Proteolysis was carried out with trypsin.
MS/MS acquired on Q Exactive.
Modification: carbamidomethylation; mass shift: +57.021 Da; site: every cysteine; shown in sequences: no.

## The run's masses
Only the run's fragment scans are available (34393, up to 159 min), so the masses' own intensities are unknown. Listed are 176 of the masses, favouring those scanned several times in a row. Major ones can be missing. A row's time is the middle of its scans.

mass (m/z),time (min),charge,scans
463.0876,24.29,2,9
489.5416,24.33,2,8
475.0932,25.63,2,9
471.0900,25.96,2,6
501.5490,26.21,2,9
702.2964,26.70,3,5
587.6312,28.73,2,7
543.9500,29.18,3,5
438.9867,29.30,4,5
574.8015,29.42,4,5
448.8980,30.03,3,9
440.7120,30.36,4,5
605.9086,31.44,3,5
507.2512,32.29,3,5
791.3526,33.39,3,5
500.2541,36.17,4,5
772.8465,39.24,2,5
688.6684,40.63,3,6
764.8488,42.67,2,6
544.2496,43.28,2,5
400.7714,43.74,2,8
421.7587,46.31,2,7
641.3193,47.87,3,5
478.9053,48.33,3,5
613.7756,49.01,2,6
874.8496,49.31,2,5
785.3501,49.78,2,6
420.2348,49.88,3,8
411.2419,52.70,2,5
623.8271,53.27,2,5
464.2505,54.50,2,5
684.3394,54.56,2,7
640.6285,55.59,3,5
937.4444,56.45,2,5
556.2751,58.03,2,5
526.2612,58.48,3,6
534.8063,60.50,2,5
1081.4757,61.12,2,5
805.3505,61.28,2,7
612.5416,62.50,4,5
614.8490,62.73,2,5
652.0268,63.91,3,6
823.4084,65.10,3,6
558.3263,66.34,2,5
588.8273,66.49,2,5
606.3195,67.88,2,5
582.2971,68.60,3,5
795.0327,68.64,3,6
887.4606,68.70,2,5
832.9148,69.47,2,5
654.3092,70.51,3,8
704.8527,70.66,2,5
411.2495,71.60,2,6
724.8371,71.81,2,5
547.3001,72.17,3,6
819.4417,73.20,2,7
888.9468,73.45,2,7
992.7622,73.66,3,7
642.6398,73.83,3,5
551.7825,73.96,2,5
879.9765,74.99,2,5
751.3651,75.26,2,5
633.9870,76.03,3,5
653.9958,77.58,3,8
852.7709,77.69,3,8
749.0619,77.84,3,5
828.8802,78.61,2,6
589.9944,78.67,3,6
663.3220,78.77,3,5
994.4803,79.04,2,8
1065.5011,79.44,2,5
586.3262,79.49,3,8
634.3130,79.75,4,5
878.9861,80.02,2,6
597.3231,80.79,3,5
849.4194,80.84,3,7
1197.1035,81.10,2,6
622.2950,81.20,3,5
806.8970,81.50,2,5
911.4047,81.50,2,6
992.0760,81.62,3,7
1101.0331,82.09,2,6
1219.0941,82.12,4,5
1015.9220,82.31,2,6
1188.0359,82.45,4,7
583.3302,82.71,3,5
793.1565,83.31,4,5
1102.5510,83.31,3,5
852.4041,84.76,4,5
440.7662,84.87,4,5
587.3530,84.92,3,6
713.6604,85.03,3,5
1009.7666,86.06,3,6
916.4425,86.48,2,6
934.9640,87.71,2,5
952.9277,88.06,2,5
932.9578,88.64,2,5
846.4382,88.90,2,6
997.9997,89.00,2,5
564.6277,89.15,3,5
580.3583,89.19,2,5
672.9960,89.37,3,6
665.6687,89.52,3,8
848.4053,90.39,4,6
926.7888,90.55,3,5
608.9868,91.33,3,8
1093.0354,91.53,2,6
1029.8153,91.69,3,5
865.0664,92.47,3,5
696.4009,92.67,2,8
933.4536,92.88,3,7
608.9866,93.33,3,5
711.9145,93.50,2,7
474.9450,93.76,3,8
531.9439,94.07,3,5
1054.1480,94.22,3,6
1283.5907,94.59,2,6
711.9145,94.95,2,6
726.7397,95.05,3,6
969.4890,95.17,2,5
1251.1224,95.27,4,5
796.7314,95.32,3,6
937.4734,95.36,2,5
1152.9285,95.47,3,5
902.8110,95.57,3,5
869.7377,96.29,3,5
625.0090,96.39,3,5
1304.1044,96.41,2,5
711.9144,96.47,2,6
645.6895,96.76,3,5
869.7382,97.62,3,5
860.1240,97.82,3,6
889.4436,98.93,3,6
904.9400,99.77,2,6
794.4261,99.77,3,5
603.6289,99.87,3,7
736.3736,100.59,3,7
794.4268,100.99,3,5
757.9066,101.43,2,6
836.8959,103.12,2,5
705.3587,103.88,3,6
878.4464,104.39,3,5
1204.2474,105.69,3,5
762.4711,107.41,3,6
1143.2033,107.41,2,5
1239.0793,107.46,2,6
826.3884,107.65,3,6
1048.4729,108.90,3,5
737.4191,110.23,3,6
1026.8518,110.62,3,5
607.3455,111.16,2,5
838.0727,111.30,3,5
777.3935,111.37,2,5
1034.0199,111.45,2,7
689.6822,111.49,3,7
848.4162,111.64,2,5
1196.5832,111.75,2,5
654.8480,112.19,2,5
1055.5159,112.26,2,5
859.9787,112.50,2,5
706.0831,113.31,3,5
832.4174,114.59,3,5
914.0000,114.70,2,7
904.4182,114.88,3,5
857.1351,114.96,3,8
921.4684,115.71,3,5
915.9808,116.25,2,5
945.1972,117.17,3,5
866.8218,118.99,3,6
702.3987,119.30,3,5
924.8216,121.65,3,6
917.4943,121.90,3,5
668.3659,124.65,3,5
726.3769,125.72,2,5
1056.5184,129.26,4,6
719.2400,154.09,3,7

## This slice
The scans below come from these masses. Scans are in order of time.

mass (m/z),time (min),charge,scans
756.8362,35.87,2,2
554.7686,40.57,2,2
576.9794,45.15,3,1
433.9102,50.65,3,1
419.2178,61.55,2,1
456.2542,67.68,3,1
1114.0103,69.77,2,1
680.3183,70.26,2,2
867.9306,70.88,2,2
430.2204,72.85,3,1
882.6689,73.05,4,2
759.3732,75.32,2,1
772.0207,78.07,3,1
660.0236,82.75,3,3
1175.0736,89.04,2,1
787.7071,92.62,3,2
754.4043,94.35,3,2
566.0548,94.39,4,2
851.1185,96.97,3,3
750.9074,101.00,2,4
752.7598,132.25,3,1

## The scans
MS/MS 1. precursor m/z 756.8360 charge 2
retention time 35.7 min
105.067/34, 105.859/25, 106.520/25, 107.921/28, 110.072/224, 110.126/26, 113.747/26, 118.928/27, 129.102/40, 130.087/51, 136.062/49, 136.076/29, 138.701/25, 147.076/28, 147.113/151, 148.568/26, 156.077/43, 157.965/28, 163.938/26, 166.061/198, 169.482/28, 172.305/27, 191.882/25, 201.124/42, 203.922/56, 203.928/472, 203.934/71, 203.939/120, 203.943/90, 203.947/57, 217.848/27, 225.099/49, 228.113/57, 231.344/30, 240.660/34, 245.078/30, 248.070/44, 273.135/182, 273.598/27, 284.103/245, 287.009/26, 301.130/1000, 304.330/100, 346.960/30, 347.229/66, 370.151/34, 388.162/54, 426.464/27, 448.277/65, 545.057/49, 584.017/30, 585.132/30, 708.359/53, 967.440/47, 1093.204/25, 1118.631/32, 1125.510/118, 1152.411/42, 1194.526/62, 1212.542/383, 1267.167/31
Interpreted peaks: 147.113 = y1, 347.229 = y3, 448.277 = y4, 708.359 = y6, 967.440 = y9, 1125.510 = y11, 1212.542 = y12, 301.130 = b2, 388.162 = b3, 129.102 = y1-H2O, 130.087 = y1-NH3, 1194.526 = y12-H2O, 370.151 = b3-H2O, 273.135 = a2, 201.124 = int. SL, 225.099 = int. HS, 245.078 = int. DE, 110.072 = H immonium, 136.076 = Y immonium
Top candidate: YHSSASGDEMTSLK
How sure: secure

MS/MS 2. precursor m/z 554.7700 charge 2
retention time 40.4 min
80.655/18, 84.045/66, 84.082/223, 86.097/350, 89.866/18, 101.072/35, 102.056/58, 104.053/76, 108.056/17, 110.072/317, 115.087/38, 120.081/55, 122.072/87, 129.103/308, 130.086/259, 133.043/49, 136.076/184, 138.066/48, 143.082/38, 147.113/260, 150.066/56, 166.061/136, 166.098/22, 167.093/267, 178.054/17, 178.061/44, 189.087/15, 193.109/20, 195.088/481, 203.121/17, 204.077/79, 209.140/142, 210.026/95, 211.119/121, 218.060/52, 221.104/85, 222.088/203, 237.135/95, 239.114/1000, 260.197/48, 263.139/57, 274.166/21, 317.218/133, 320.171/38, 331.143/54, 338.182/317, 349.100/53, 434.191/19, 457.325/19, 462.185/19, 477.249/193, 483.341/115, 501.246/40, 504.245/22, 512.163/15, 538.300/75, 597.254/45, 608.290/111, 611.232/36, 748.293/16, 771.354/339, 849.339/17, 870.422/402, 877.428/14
Interpreted peaks: 147.113 = y1, 260.197 = y2, 317.218 = y3, 477.249 = y4, 608.290 = y5, 771.354 = y6, 870.422 = y7, 504.245 = y8(2+), 239.114 = b2, 338.182 = b3, 501.246 = b4, 849.339 = b7, 129.103 = y1-H2O, 130.086 = y1-NH3, 221.104 = b2-H2O, 320.171 = b3-H2O, 211.119 = a2, 209.140 = int. HV-CO, 218.060 = int. CG, 237.135 = int. HV, 263.139 = int. VY, 331.143 = int. CGL, 349.100 = int. MCG, 462.185 = int. MCGL, 512.163 = int. YMCG, 84.082 = K-NH3 immonium, 86.097 = L/I immonium, 104.053 = M immonium, 110.072 = H immonium, 133.043 = C(cam) immonium, 136.076 = Y immonium
Top candidate: THVYMCGLK
How sure: secure

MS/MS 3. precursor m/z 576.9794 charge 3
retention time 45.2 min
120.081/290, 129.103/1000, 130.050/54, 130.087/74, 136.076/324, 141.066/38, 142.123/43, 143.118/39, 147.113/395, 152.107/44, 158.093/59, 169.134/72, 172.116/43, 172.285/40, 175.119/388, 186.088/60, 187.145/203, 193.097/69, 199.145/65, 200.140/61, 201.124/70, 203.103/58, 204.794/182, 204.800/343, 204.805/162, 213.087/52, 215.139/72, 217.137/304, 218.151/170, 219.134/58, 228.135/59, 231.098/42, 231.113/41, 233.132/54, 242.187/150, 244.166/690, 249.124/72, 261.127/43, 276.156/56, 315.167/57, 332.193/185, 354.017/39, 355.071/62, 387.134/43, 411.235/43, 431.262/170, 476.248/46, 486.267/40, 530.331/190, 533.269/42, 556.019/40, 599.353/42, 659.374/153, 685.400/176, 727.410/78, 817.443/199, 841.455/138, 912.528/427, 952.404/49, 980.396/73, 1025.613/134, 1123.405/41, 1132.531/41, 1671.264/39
Interpreted peaks: 147.113 = y1, 218.151 = y2, 332.193 = y3, 431.262 = y4, 530.331 = y5, 659.374 = y6, 817.443 = y8, 215.139 = b2, 486.267 = b4, 599.353 = b5, 727.410 = b6, 841.455 = b7, 129.103 = y1-H2O, 130.087 = y1-NH3, 200.140 = y2-H2O, 201.124 = y2-NH3, 315.167 = y3-NH3, 187.145 = a2
Top candidate: LTDRIQNAGTEVVNAK
How sure: secure

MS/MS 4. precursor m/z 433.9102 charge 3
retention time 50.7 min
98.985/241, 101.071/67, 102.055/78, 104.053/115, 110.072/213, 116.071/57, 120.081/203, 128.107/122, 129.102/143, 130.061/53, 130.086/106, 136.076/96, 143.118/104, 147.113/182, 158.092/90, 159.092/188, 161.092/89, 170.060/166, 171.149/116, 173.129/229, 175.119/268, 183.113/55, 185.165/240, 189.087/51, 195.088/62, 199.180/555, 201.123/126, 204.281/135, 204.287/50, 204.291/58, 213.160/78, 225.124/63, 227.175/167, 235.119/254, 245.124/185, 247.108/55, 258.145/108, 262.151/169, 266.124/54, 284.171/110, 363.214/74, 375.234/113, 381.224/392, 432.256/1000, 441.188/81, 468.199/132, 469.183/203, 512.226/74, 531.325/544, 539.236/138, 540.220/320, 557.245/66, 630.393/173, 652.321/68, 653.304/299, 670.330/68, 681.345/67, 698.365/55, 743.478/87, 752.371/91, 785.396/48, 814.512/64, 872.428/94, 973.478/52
Interpreted peaks: 175.119 = y1, 262.151 = y2, 375.234 = y3, 432.256 = y4, 531.325 = y5, 630.393 = y6, 743.478 = y7, 814.512 = y8, 557.245 = b5, 670.330 = b6, 158.092 = y1-NH3, 245.124 = y2-NH3, 468.199 = b4-H2O, 469.183 = b4-NH3, 539.236 = b5-H2O, 540.220 = b5-NH3, 652.321 = b6-H2O, 653.304 = b6-NH3, 752.371 = b7-NH3, 101.071 = a1, 173.129 = int. IS-CO, 183.113 = int. IS-H2O, 185.165 = int. LV-CO, 195.088 = int. GH, 201.123 = int. IS, 213.160 = int. LV, 258.145 = int. GIS, 266.124 = int. GHA, 110.072 = H immonium, 136.076 = Y immonium
Top candidate: QYGHALVVGISR
How sure: secure

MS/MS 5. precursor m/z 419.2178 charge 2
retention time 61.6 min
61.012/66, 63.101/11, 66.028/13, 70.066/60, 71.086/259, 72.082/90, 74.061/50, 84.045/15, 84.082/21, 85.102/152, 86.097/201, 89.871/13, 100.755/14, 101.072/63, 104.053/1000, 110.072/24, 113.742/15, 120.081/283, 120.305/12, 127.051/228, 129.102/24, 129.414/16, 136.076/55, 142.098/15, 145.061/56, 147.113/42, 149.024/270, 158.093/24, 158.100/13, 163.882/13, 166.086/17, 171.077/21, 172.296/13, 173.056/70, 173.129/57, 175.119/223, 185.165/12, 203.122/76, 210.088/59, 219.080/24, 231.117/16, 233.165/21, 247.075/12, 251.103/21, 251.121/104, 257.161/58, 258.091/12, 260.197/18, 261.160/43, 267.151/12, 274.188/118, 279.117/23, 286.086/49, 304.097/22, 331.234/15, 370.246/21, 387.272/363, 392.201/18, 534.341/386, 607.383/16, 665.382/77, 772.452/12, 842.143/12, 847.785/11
Interpreted peaks: 175.119 = y1, 274.188 = y2, 387.272 = y3, 534.341 = y4, 665.382 = y5, 173.056 = b2, 304.097 = b3, 158.093 = y1-NH3, 257.161 = y2-NH3, 370.246 = y3-NH3, 286.086 = b3-H2O, 145.061 = a2, 219.080 = int. DM-CO, 233.165 = int. FL-CO, 247.075 = int. DM, 251.121 = int. MF-CO, 261.160 = int. FL, 279.117 = int. MF, 392.201 = int. MFL, 72.082 = V immonium, 86.097 = L/I immonium, 104.053 = M immonium, 120.081 = F immonium
Top candidate: GDMFLVR
How sure: probable

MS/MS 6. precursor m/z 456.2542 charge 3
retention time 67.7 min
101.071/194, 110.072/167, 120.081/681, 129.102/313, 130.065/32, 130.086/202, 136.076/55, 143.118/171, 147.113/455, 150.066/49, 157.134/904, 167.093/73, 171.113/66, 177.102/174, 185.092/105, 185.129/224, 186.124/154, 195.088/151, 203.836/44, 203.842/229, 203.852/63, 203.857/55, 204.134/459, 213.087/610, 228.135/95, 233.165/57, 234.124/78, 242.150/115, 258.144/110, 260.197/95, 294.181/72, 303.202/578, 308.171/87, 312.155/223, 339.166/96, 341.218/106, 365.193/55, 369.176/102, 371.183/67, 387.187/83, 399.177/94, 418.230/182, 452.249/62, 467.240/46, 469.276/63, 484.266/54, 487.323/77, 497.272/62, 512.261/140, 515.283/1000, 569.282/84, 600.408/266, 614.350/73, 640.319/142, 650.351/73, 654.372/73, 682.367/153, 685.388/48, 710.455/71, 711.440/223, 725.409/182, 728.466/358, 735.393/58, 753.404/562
Interpreted peaks: 147.113 = y1, 204.134 = y2, 303.202 = y3, 418.230 = y4, 515.283 = y5, 258.144 = y5(2+), 614.350 = y6, 685.388 = y7, 399.177 = b4, 512.261 = b5, 569.282 = b6, 682.367 = b7, 753.404 = b8, 129.102 = y1-H2O, 130.086 = y1-NH3, 186.124 = y2-H2O, 497.272 = y5-H2O, 735.393 = b8-H2O, 177.102 = a2, 234.124 = a3, 371.183 = a4, 484.266 = a5, 654.372 = a7, 725.409 = a8, 143.118 = int. IG-CO, 157.134 = int. LA-CO, 167.093 = int. GH-CO, 171.113 = int. IG, 185.092 = int. PD-CO, 185.129 = int. LA, 195.088 = int. GH, 213.087 = int. PD, 242.150 = int. GLA, 308.171 = int. GHI, 312.155 = int. VPD, 341.218 = int. GLAV, 365.193 = int. GHIG, 369.176 = int. PDVG, 110.072 = H immonium, 120.081 = F immonium
Top candidate: GFGHIGLAVPDVGK
How sure: secure

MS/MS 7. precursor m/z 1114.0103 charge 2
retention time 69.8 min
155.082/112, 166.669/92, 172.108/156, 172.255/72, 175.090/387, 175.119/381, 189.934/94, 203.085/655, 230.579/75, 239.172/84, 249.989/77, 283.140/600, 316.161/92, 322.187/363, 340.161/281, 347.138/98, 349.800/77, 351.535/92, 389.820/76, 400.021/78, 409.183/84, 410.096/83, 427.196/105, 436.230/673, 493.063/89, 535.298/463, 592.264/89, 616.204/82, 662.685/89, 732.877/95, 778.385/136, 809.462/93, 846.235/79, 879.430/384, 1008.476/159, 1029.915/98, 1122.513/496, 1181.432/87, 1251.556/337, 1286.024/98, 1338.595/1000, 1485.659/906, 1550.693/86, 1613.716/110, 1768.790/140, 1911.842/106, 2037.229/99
Interpreted peaks: 175.119 = y1, 322.187 = y2, 436.230 = y3, 535.298 = y4, 778.385 = y6, 879.430 = y7, 1008.476 = y8, 1122.513 = y9, 1251.556 = y10, 1338.595 = y11, 1485.659 = y12, 1613.716 = y13, 1911.842 = y17, 203.085 = b2, 175.090 = a2, 155.082 = int. GP, 283.140 = int. PGQ, 340.161 = int. GPGQ
Top candidate: AMLSGPGQFSENETNEVNFR
How sure: secure

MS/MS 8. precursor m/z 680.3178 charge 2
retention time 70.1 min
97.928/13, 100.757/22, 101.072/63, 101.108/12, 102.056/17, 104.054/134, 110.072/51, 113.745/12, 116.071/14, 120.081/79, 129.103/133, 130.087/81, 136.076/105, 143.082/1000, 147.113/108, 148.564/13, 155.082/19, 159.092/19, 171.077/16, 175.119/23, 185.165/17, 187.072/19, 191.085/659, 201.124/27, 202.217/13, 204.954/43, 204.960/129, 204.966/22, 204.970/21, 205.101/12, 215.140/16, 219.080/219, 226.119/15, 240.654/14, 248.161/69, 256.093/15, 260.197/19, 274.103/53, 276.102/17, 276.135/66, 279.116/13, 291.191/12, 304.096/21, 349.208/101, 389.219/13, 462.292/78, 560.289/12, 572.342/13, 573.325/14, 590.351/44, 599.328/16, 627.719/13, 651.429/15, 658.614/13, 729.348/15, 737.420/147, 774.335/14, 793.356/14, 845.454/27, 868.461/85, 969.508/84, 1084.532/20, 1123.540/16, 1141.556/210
Interpreted peaks: 147.113 = y1, 248.161 = y2, 349.208 = y3, 462.292 = y4, 590.351 = y5, 737.420 = y6, 868.461 = y7, 969.508 = y8, 1084.532 = y9, 1141.556 = y10, 219.080 = b2, 276.102 = b3, 129.103 = y1-H2O, 130.087 = y1-NH3, 572.342 = y5-H2O, 573.325 = y5-NH3, 1123.540 = y10-H2O, 191.085 = a2, 215.140 = int. LT, 256.093 = int. GDT-H2O, 274.103 = int. GDT, 276.135 = int. FQ, 279.116 = int. MF, 304.096 = int. MGD, 389.219 = int. FQL, 101.072 = Q immonium, 101.108 = K immonium, 104.054 = M immonium, 120.081 = F immonium
Top candidate: SMGDTMFQLTTK
How sure: secure

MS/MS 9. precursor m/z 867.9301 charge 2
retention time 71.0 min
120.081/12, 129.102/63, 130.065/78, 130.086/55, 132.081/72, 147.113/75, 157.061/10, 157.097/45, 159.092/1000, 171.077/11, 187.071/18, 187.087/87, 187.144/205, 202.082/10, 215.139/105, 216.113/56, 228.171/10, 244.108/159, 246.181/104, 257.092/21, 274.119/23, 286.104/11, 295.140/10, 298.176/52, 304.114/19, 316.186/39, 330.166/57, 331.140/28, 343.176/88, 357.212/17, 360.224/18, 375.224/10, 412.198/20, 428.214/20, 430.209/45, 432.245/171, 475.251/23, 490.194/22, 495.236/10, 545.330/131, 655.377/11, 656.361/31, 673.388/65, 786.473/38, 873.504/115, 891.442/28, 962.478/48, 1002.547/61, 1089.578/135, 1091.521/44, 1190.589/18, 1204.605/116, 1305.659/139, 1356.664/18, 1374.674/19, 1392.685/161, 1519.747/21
Interpreted peaks: 147.113 = y1, 246.181 = y2, 375.224 = y3, 432.245 = y4, 545.330 = y5, 673.388 = y6, 786.473 = y7, 873.504 = y8, 1002.547 = y9, 1089.578 = y10, 1204.605 = y11, 1305.659 = y12, 1392.685 = y13, 157.097 = b2, 343.176 = b3, 430.209 = b4, 130.086 = y1-NH3, 228.171 = y2-H2O, 357.212 = y3-H2O, 655.377 = y6-H2O, 656.361 = y6-NH3, 1374.674 = y13-H2O, 412.198 = b4-H2O, 129.102 = a2, 187.071 = int. GE, 216.113 = int. GW-CO, 244.108 = int. GW, 274.119 = int. WS, 286.104 = int. STD-H2O, 304.114 = int. STD, 330.166 = int. ESL, 331.140 = int. GWS, 428.214 = int. QLGE, 490.194 = int. WSTD, 159.092 = W immonium
Top candidate: VGWSTDSESLQLGEVK
How sure: secure

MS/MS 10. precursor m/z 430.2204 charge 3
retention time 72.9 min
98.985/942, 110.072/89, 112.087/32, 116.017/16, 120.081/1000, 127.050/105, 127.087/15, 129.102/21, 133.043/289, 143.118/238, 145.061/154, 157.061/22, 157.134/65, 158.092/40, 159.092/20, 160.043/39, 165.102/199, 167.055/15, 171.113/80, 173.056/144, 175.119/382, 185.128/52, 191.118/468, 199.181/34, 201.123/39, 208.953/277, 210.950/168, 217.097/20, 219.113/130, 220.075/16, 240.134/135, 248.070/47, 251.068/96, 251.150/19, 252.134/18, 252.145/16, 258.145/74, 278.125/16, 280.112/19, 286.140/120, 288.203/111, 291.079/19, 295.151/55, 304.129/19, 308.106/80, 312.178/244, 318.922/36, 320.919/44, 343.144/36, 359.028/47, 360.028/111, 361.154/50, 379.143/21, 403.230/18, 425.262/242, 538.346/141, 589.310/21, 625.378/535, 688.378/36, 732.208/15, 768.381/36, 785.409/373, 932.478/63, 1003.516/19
Interpreted peaks: 175.119 = y1, 312.178 = y2, 425.262 = y3, 538.346 = y4, 625.378 = y5, 785.409 = y6, 932.478 = y7, 1003.516 = y8, 173.056 = b2, 286.140 = b3, 158.092 = y1-NH3, 295.151 = y2-NH3, 768.381 = y6-NH3, 145.061 = a2, 258.145 = a3, 143.118 = int. GL-CO, 157.134 = int. LA-CO, 171.113 = int. GL, 185.128 = int. LA, 191.118 = int. AF-CO, 201.123 = int. SL, 219.113 = int. AF, 220.075 = int. CS-CO, 248.070 = int. CS, 251.150 = int. IH, 280.112 = int. FC-CO, 308.106 = int. FC, 343.144 = int. CSL-H2O, 361.154 = int. CSL, 379.143 = int. AFC, 110.072 = H immonium, 112.087 = R-NH3 immonium, 120.081 = F immonium, 133.043 = C(cam) immonium
Top candidate: DGLAFCSLIHR
How sure: secure

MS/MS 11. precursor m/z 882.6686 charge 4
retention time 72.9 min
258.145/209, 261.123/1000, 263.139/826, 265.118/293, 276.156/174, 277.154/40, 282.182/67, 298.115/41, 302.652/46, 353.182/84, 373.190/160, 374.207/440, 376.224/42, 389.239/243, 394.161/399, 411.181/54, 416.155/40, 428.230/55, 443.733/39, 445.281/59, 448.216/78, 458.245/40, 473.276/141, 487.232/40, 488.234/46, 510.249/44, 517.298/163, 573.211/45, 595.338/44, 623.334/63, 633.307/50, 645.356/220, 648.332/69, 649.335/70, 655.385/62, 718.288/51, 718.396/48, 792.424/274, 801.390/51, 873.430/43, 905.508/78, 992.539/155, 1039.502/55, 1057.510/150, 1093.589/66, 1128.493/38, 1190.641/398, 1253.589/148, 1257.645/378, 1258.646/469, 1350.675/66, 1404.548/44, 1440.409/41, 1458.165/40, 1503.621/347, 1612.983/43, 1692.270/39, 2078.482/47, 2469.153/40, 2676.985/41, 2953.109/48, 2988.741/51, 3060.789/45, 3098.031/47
Interpreted peaks: 276.156 = y2, 389.239 = y3, 517.298 = y4, 645.356 = y5, 792.424 = y6, 905.508 = y7, 992.539 = y8, 1093.589 = y9, 1190.641 = y10, 1350.675 = y11, 801.390 = y13(2+), 261.123 = b2, 374.207 = b3, 473.276 = b4, 633.307 = b5, 1057.510 = b9, 258.145 = y2-H2O, 1039.502 = b9-H2O, 445.281 = a4, 277.154 = int. YL, 373.190 = int. LVC, 376.224 = int. YLV, 411.181 = int. CLH, 510.249 = int. VCLH
Top candidate: PYLVCLHSSPITCSSHSHNCPTSLFQQIEK
How sure: secure

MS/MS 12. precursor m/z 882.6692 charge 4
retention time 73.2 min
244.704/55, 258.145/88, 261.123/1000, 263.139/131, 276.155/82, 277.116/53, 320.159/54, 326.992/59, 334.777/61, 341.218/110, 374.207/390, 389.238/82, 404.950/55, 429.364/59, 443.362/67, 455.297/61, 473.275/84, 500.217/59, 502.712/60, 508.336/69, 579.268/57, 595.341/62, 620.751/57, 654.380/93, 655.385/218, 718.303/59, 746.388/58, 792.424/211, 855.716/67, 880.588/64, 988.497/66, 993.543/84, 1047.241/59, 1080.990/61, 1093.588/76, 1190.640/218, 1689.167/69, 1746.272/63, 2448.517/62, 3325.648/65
The same precursor as scan 11 and at about the same time. Shared peaks include scan 11's b2, b3, b4, y2, y3, y6, y9 and y10.
Interpreted peaks: 276.155 = y2, 389.238 = y3, 792.424 = y6, 1093.588 = y9, 1190.640 = y10, 261.123 = b2, 374.207 = b3, 473.275 = b4, 746.388 = b6, 258.145 = y2-H2O, 1080.990 = b19-NH3(2+)
Top candidate: PYLVCLHSSPITCSSHSHNCPTSLFQQIEK
How sure: probable

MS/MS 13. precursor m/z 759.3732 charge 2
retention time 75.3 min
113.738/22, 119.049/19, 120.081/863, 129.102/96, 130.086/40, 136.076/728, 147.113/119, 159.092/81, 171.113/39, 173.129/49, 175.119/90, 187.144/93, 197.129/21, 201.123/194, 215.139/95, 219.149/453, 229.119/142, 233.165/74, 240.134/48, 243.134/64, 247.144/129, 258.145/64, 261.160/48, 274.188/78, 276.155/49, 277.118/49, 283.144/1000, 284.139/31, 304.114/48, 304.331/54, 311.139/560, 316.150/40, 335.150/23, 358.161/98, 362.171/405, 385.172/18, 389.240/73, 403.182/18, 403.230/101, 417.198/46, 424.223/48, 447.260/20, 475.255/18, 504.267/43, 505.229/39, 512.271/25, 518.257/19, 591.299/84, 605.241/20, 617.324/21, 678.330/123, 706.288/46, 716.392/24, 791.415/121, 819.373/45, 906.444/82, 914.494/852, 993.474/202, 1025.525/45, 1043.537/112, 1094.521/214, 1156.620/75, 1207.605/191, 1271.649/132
Interpreted peaks: 147.113 = y1, 276.155 = y2, 389.240 = y3, 504.267 = y4, 591.299 = y5, 678.330 = y6, 791.415 = y7, 906.444 = y8, 993.474 = y9, 1094.521 = y10, 1207.605 = y11, 311.139 = b2, 424.223 = b3, 129.102 = y1-H2O, 130.086 = y1-NH3, 258.145 = y2-H2O, 283.144 = a2, 173.129 = int. LS-CO, 187.144 = int. LT-CO, 197.129 = int. LT-H2O, 201.123 = int. LS, 215.139 = int. LT, 229.119 = int. DL, 233.165 = int. FL-CO, 243.134 = int. IE, 261.160 = int. FL, 304.114 = int. TSD, 316.150 = int. SDL, 358.161 = int. DIE, 403.182 = int. SDLS, 417.198 = int. LTSD, 120.081 = F immonium, 136.076 = Y immonium
Top candidate: YFLTSDLSSDIEK
How sure: secure

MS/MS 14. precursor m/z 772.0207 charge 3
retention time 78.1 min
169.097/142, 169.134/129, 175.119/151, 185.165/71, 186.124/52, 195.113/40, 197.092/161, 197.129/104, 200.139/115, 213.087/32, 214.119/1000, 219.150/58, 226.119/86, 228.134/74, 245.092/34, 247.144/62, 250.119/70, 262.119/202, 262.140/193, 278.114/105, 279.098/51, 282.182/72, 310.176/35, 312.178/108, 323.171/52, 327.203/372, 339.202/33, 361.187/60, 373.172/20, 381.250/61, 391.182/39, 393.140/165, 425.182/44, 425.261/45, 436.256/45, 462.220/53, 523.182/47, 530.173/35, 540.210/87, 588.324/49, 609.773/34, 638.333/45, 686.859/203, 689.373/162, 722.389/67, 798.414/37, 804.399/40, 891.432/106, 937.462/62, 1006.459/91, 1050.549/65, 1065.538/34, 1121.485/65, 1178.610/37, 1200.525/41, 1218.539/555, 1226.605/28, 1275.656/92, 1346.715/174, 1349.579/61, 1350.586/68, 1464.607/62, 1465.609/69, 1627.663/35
Interpreted peaks: 175.119 = y1, 312.178 = y2, 425.261 = y3, 588.324 = y4, 689.373 = y5, 804.399 = y6, 891.432 = y7, 1006.459 = y8, 1121.485 = y9, 1218.539 = y10, 609.773 = y10(2+), 1349.579 = y11, 1464.607 = y12, 1627.663 = y13, 214.119 = b2, 327.203 = b3, 1200.525 = y10-H2O, 197.092 = b2-NH3, 310.176 = b3-NH3, 186.124 = a2, 200.139 = int. NI-CO, 213.087 = int. PD, 219.150 = int. VF-CO, 228.134 = int. NI, 247.144 = int. VF, 250.119 = int. NY-CO, 262.119 = int. FN, 278.114 = int. NY, 279.098 = int. YD, 361.187 = int. VFN, 393.140 = int. NYD, 425.182 = int. FNY, 530.173 = int. PDDSD, 540.210 = int. FNYD, 1350.586 = y11+i, 1465.609 = y12+i
Top candidate: VNIVFNYDMPDDSDTYLHR
How sure: secure

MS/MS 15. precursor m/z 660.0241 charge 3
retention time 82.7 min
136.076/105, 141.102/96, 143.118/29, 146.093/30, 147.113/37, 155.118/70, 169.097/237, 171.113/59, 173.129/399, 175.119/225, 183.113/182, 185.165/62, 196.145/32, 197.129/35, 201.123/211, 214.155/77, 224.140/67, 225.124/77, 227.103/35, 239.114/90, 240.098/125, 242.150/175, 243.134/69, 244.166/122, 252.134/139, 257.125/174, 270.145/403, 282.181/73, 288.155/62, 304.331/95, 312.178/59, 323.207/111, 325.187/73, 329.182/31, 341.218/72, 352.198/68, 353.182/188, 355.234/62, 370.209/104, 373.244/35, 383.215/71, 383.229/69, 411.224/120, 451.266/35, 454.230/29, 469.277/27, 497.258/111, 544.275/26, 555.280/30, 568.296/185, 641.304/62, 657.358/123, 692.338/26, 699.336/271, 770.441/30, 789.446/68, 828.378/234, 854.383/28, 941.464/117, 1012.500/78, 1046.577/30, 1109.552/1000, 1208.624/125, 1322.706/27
Interpreted peaks: 175.119 = y1, 312.178 = y2, 383.215 = y3, 497.258 = y4, 568.296 = y5, 699.336 = y6, 828.378 = y7, 941.464 = y8, 1012.500 = y9, 1109.552 = y10, 555.280 = y10(2+), 1208.624 = y11, 201.123 = b2, 288.155 = b3, 657.358 = b6, 770.441 = b7, 183.113 = b2-H2O, 270.145 = b3-H2O, 383.229 = b4-H2O, 173.129 = a2, 141.102 = int. PA-CO, 169.097 = int. PA, 197.129 = int. VP, 214.155 = int. IQ-CO, 225.124 = int. LE-H2O, 242.150 = int. IQ, 243.134 = int. LE, 257.125 = int. QQ, 282.181 = int. PAL, 329.182 = int. SIQ, 341.218 = int. QIV, 370.209 = int. IQQ, 411.224 = int. PALE, 469.277 = int. QQIV
Top candidate: ISSIQQIVPALEMANAHR
How sure: secure

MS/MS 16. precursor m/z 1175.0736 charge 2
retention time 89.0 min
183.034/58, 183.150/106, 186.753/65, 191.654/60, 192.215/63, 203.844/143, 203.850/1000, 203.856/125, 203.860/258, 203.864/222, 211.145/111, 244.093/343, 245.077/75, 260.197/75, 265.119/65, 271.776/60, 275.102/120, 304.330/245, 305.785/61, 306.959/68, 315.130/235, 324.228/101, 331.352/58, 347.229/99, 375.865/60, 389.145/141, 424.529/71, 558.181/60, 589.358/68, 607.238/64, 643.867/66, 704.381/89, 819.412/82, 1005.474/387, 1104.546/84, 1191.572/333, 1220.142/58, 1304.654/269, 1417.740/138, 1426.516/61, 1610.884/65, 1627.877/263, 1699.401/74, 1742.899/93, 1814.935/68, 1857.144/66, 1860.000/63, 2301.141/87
Interpreted peaks: 260.197 = y2, 347.229 = y3, 589.358 = y5, 704.381 = y6, 819.412 = y7, 1005.474 = y9, 1104.546 = y10, 1191.572 = y11, 1304.654 = y12, 1417.740 = y13, 1627.877 = y15, 1742.899 = y16, 607.238 = b5, 275.102 = b2-H2O, 389.145 = b3-H2O, 265.119 = a2, 315.130 = int. NEA, 324.228 = int. PII
Top candidate: EYNEADPIILSVGEDDELSIK
How sure: secure

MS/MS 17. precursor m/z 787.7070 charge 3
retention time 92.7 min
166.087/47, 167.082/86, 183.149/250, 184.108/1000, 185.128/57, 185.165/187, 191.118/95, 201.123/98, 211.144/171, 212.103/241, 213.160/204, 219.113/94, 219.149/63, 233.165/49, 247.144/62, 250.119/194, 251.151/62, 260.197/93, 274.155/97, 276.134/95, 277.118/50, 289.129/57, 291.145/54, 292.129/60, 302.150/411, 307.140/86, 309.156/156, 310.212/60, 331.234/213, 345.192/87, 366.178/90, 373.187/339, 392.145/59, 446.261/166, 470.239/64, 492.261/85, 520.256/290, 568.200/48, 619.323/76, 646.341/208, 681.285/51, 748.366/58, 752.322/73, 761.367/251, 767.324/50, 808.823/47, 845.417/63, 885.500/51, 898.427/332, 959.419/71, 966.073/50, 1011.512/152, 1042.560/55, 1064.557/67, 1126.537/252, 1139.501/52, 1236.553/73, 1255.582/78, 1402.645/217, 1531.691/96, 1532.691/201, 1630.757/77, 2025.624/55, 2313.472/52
Interpreted peaks: 260.197 = y2, 331.234 = y3, 446.261 = y4, 646.341 = y6, 761.367 = y7, 898.427 = y8, 1011.512 = y9, 1126.537 = y10, 1255.582 = y11, 1402.645 = y12, 1531.691 = y13, 1630.757 = y14, 212.103 = b2, 309.156 = b3, 366.178 = b4, 291.145 = b3-H2O, 292.129 = b3-NH3, 184.108 = a2, 185.128 = int. AI, 191.118 = int. FA-CO, 219.113 = int. FA, 219.149 = int. FV-CO, 247.144 = int. FV, 251.151 = int. LH, 276.134 = int. GFA, 277.118 = int. EF, 302.150 = int. PGF, 373.187 = int. PGFA, 392.145 = int. FED, 470.239 = int. PPGFA, 520.256 = int. PGFAF, 619.323 = int. PGFAFV
Top candidate: NPPGFAFVEFEDLHDAEDAIK
How sure: secure

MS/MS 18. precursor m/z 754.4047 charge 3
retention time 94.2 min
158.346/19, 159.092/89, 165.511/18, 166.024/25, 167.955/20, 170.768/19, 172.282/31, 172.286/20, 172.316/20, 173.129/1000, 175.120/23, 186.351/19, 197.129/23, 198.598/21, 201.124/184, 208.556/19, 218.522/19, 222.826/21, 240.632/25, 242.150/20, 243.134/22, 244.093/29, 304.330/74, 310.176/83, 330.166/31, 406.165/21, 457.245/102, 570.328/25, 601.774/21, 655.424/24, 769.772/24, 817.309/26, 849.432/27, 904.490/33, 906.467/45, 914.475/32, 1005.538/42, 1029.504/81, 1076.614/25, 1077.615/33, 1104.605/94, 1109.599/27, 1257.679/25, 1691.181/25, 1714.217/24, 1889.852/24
Interpreted peaks: 310.176 = y2, 457.245 = y3, 570.328 = y4, 914.475 = y7, 1029.504 = y8, 201.124 = b2, 330.166 = b3, 906.467 = b8, 1005.538 = b9, 1104.605 = b10, 173.129 = a2, 1076.614 = a10, 243.134 = int. IE, 159.092 = W immonium, 1077.615 = a10+i
Top candidate: SIETFTRAVVKDGTWIFYK
How sure: secure

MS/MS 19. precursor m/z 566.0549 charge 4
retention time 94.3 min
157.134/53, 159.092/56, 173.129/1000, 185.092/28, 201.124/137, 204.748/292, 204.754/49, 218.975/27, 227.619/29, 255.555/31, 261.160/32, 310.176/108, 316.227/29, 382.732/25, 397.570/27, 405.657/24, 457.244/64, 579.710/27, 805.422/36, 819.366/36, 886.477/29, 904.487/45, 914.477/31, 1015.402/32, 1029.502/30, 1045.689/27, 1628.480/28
Same neutral mass as scan 18, in a different charge state and at about the same time. Recurring here: that scan's b2, y2, y3, y7 and y8.
Interpreted peaks: 310.176 = y2, 457.244 = y3, 914.477 = y7, 1029.502 = y8, 201.124 = b2, 173.129 = a2, 261.160 = int. IF, 159.092 = W immonium
Top candidate: SIETFTRAVVKDGTWIFYK
How sure: probable

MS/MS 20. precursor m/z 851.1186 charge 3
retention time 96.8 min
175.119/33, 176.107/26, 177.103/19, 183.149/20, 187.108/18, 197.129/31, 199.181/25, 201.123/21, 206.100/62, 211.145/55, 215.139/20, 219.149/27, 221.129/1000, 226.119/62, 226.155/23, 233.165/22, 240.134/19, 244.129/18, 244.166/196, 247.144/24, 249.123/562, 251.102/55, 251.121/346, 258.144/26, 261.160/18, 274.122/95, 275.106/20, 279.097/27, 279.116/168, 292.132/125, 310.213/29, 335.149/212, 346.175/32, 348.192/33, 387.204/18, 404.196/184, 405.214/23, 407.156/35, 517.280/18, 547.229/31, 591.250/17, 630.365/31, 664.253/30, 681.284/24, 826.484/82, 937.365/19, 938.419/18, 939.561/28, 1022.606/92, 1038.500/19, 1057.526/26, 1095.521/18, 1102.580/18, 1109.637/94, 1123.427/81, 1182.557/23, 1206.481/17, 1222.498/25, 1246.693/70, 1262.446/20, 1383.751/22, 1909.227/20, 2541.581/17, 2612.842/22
Interpreted peaks: 244.166 = y2, 404.196 = y3, 517.280 = y4, 630.365 = y5, 826.484 = y7, 1022.606 = y9, 1109.637 = y10, 1246.693 = y11, 1383.751 = y12, 1102.580 = y20(2+), 249.123 = b2, 348.192 = b3, 405.214 = b4, 226.155 = y2-H2O, 387.204 = b4-H2O, 938.419 = b9-H2O, 221.129 = a2, 187.108 = int. SV, 197.129 = int. PV, 219.149 = int. FV-CO, 226.119 = int. VGS-H2O, 244.129 = int. VGS, 247.144 = int. FV, 251.102 = int. DY-CO, 274.122 = int. IC, 279.097 = int. DY, 310.213 = int. PVI
Top candidate: TFVGSVSDYVLHHSPVPVIICPK
How sure: secure

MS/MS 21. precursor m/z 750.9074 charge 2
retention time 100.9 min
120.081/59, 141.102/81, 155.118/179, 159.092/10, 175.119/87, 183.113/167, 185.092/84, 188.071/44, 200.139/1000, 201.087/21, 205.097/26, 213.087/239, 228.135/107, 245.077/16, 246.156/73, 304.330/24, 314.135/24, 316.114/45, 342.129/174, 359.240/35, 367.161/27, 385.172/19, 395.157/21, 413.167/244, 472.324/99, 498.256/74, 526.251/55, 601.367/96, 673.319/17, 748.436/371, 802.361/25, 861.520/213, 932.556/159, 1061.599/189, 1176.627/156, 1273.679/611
Interpreted peaks: none
Top candidate: none found

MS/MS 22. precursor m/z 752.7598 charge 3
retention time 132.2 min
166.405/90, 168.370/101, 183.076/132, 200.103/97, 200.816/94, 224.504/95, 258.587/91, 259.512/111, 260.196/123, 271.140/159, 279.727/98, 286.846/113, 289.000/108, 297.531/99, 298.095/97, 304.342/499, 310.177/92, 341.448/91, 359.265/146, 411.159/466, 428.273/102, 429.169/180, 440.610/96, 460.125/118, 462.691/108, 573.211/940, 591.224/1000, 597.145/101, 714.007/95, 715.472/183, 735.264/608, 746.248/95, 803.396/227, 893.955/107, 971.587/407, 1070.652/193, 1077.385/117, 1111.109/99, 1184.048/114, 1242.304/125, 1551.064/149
Interpreted peaks: 260.196 = y2, 359.265 = y3, 715.472 = y7, 971.587 = y10, 1070.652 = y11, 803.396 = b7
Top candidate: TQEM[Oxidation]LLALAQAVANATAALVLK
How sure: probable

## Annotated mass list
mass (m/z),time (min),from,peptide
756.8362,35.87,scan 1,YHSSASGDEMTSLK
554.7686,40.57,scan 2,THVYMCGLK
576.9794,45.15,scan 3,LTDRIQNAGTEVVNAK
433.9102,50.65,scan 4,QYGHALVVGISR
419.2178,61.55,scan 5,GDMFLVR
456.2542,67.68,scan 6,GFGHIGLAVPDVGK
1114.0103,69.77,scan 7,AMLSGPGQFSENETNEVNFR
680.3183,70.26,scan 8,SMGDTMFQLTTK
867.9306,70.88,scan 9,VGWSTDSESLQLGEVK
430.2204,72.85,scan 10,DGLAFCSLIHR
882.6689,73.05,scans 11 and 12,PYLVCLHSSPITCSSHSHNCPTSLFQQIEK
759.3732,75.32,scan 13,YFLTSDLSSDIEK
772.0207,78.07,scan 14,VNIVFNYDMPDDSDTYLHR
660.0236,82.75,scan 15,ISSIQQIVPALEMANAHR
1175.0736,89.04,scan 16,EYNEADPIILSVGEDDELSIK
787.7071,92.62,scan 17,NPPGFAFVEFEDLHDAEDAIK
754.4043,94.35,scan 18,SIETFTRAVVKDGTWIFYK
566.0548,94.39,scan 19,SIETFTRAVVKDGTWIFYK
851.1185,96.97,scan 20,TFVGSVSDYVLHHSPVPVIICPK
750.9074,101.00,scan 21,no label
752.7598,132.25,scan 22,TQEM[Oxidation]LLALAQAVANATAALVLK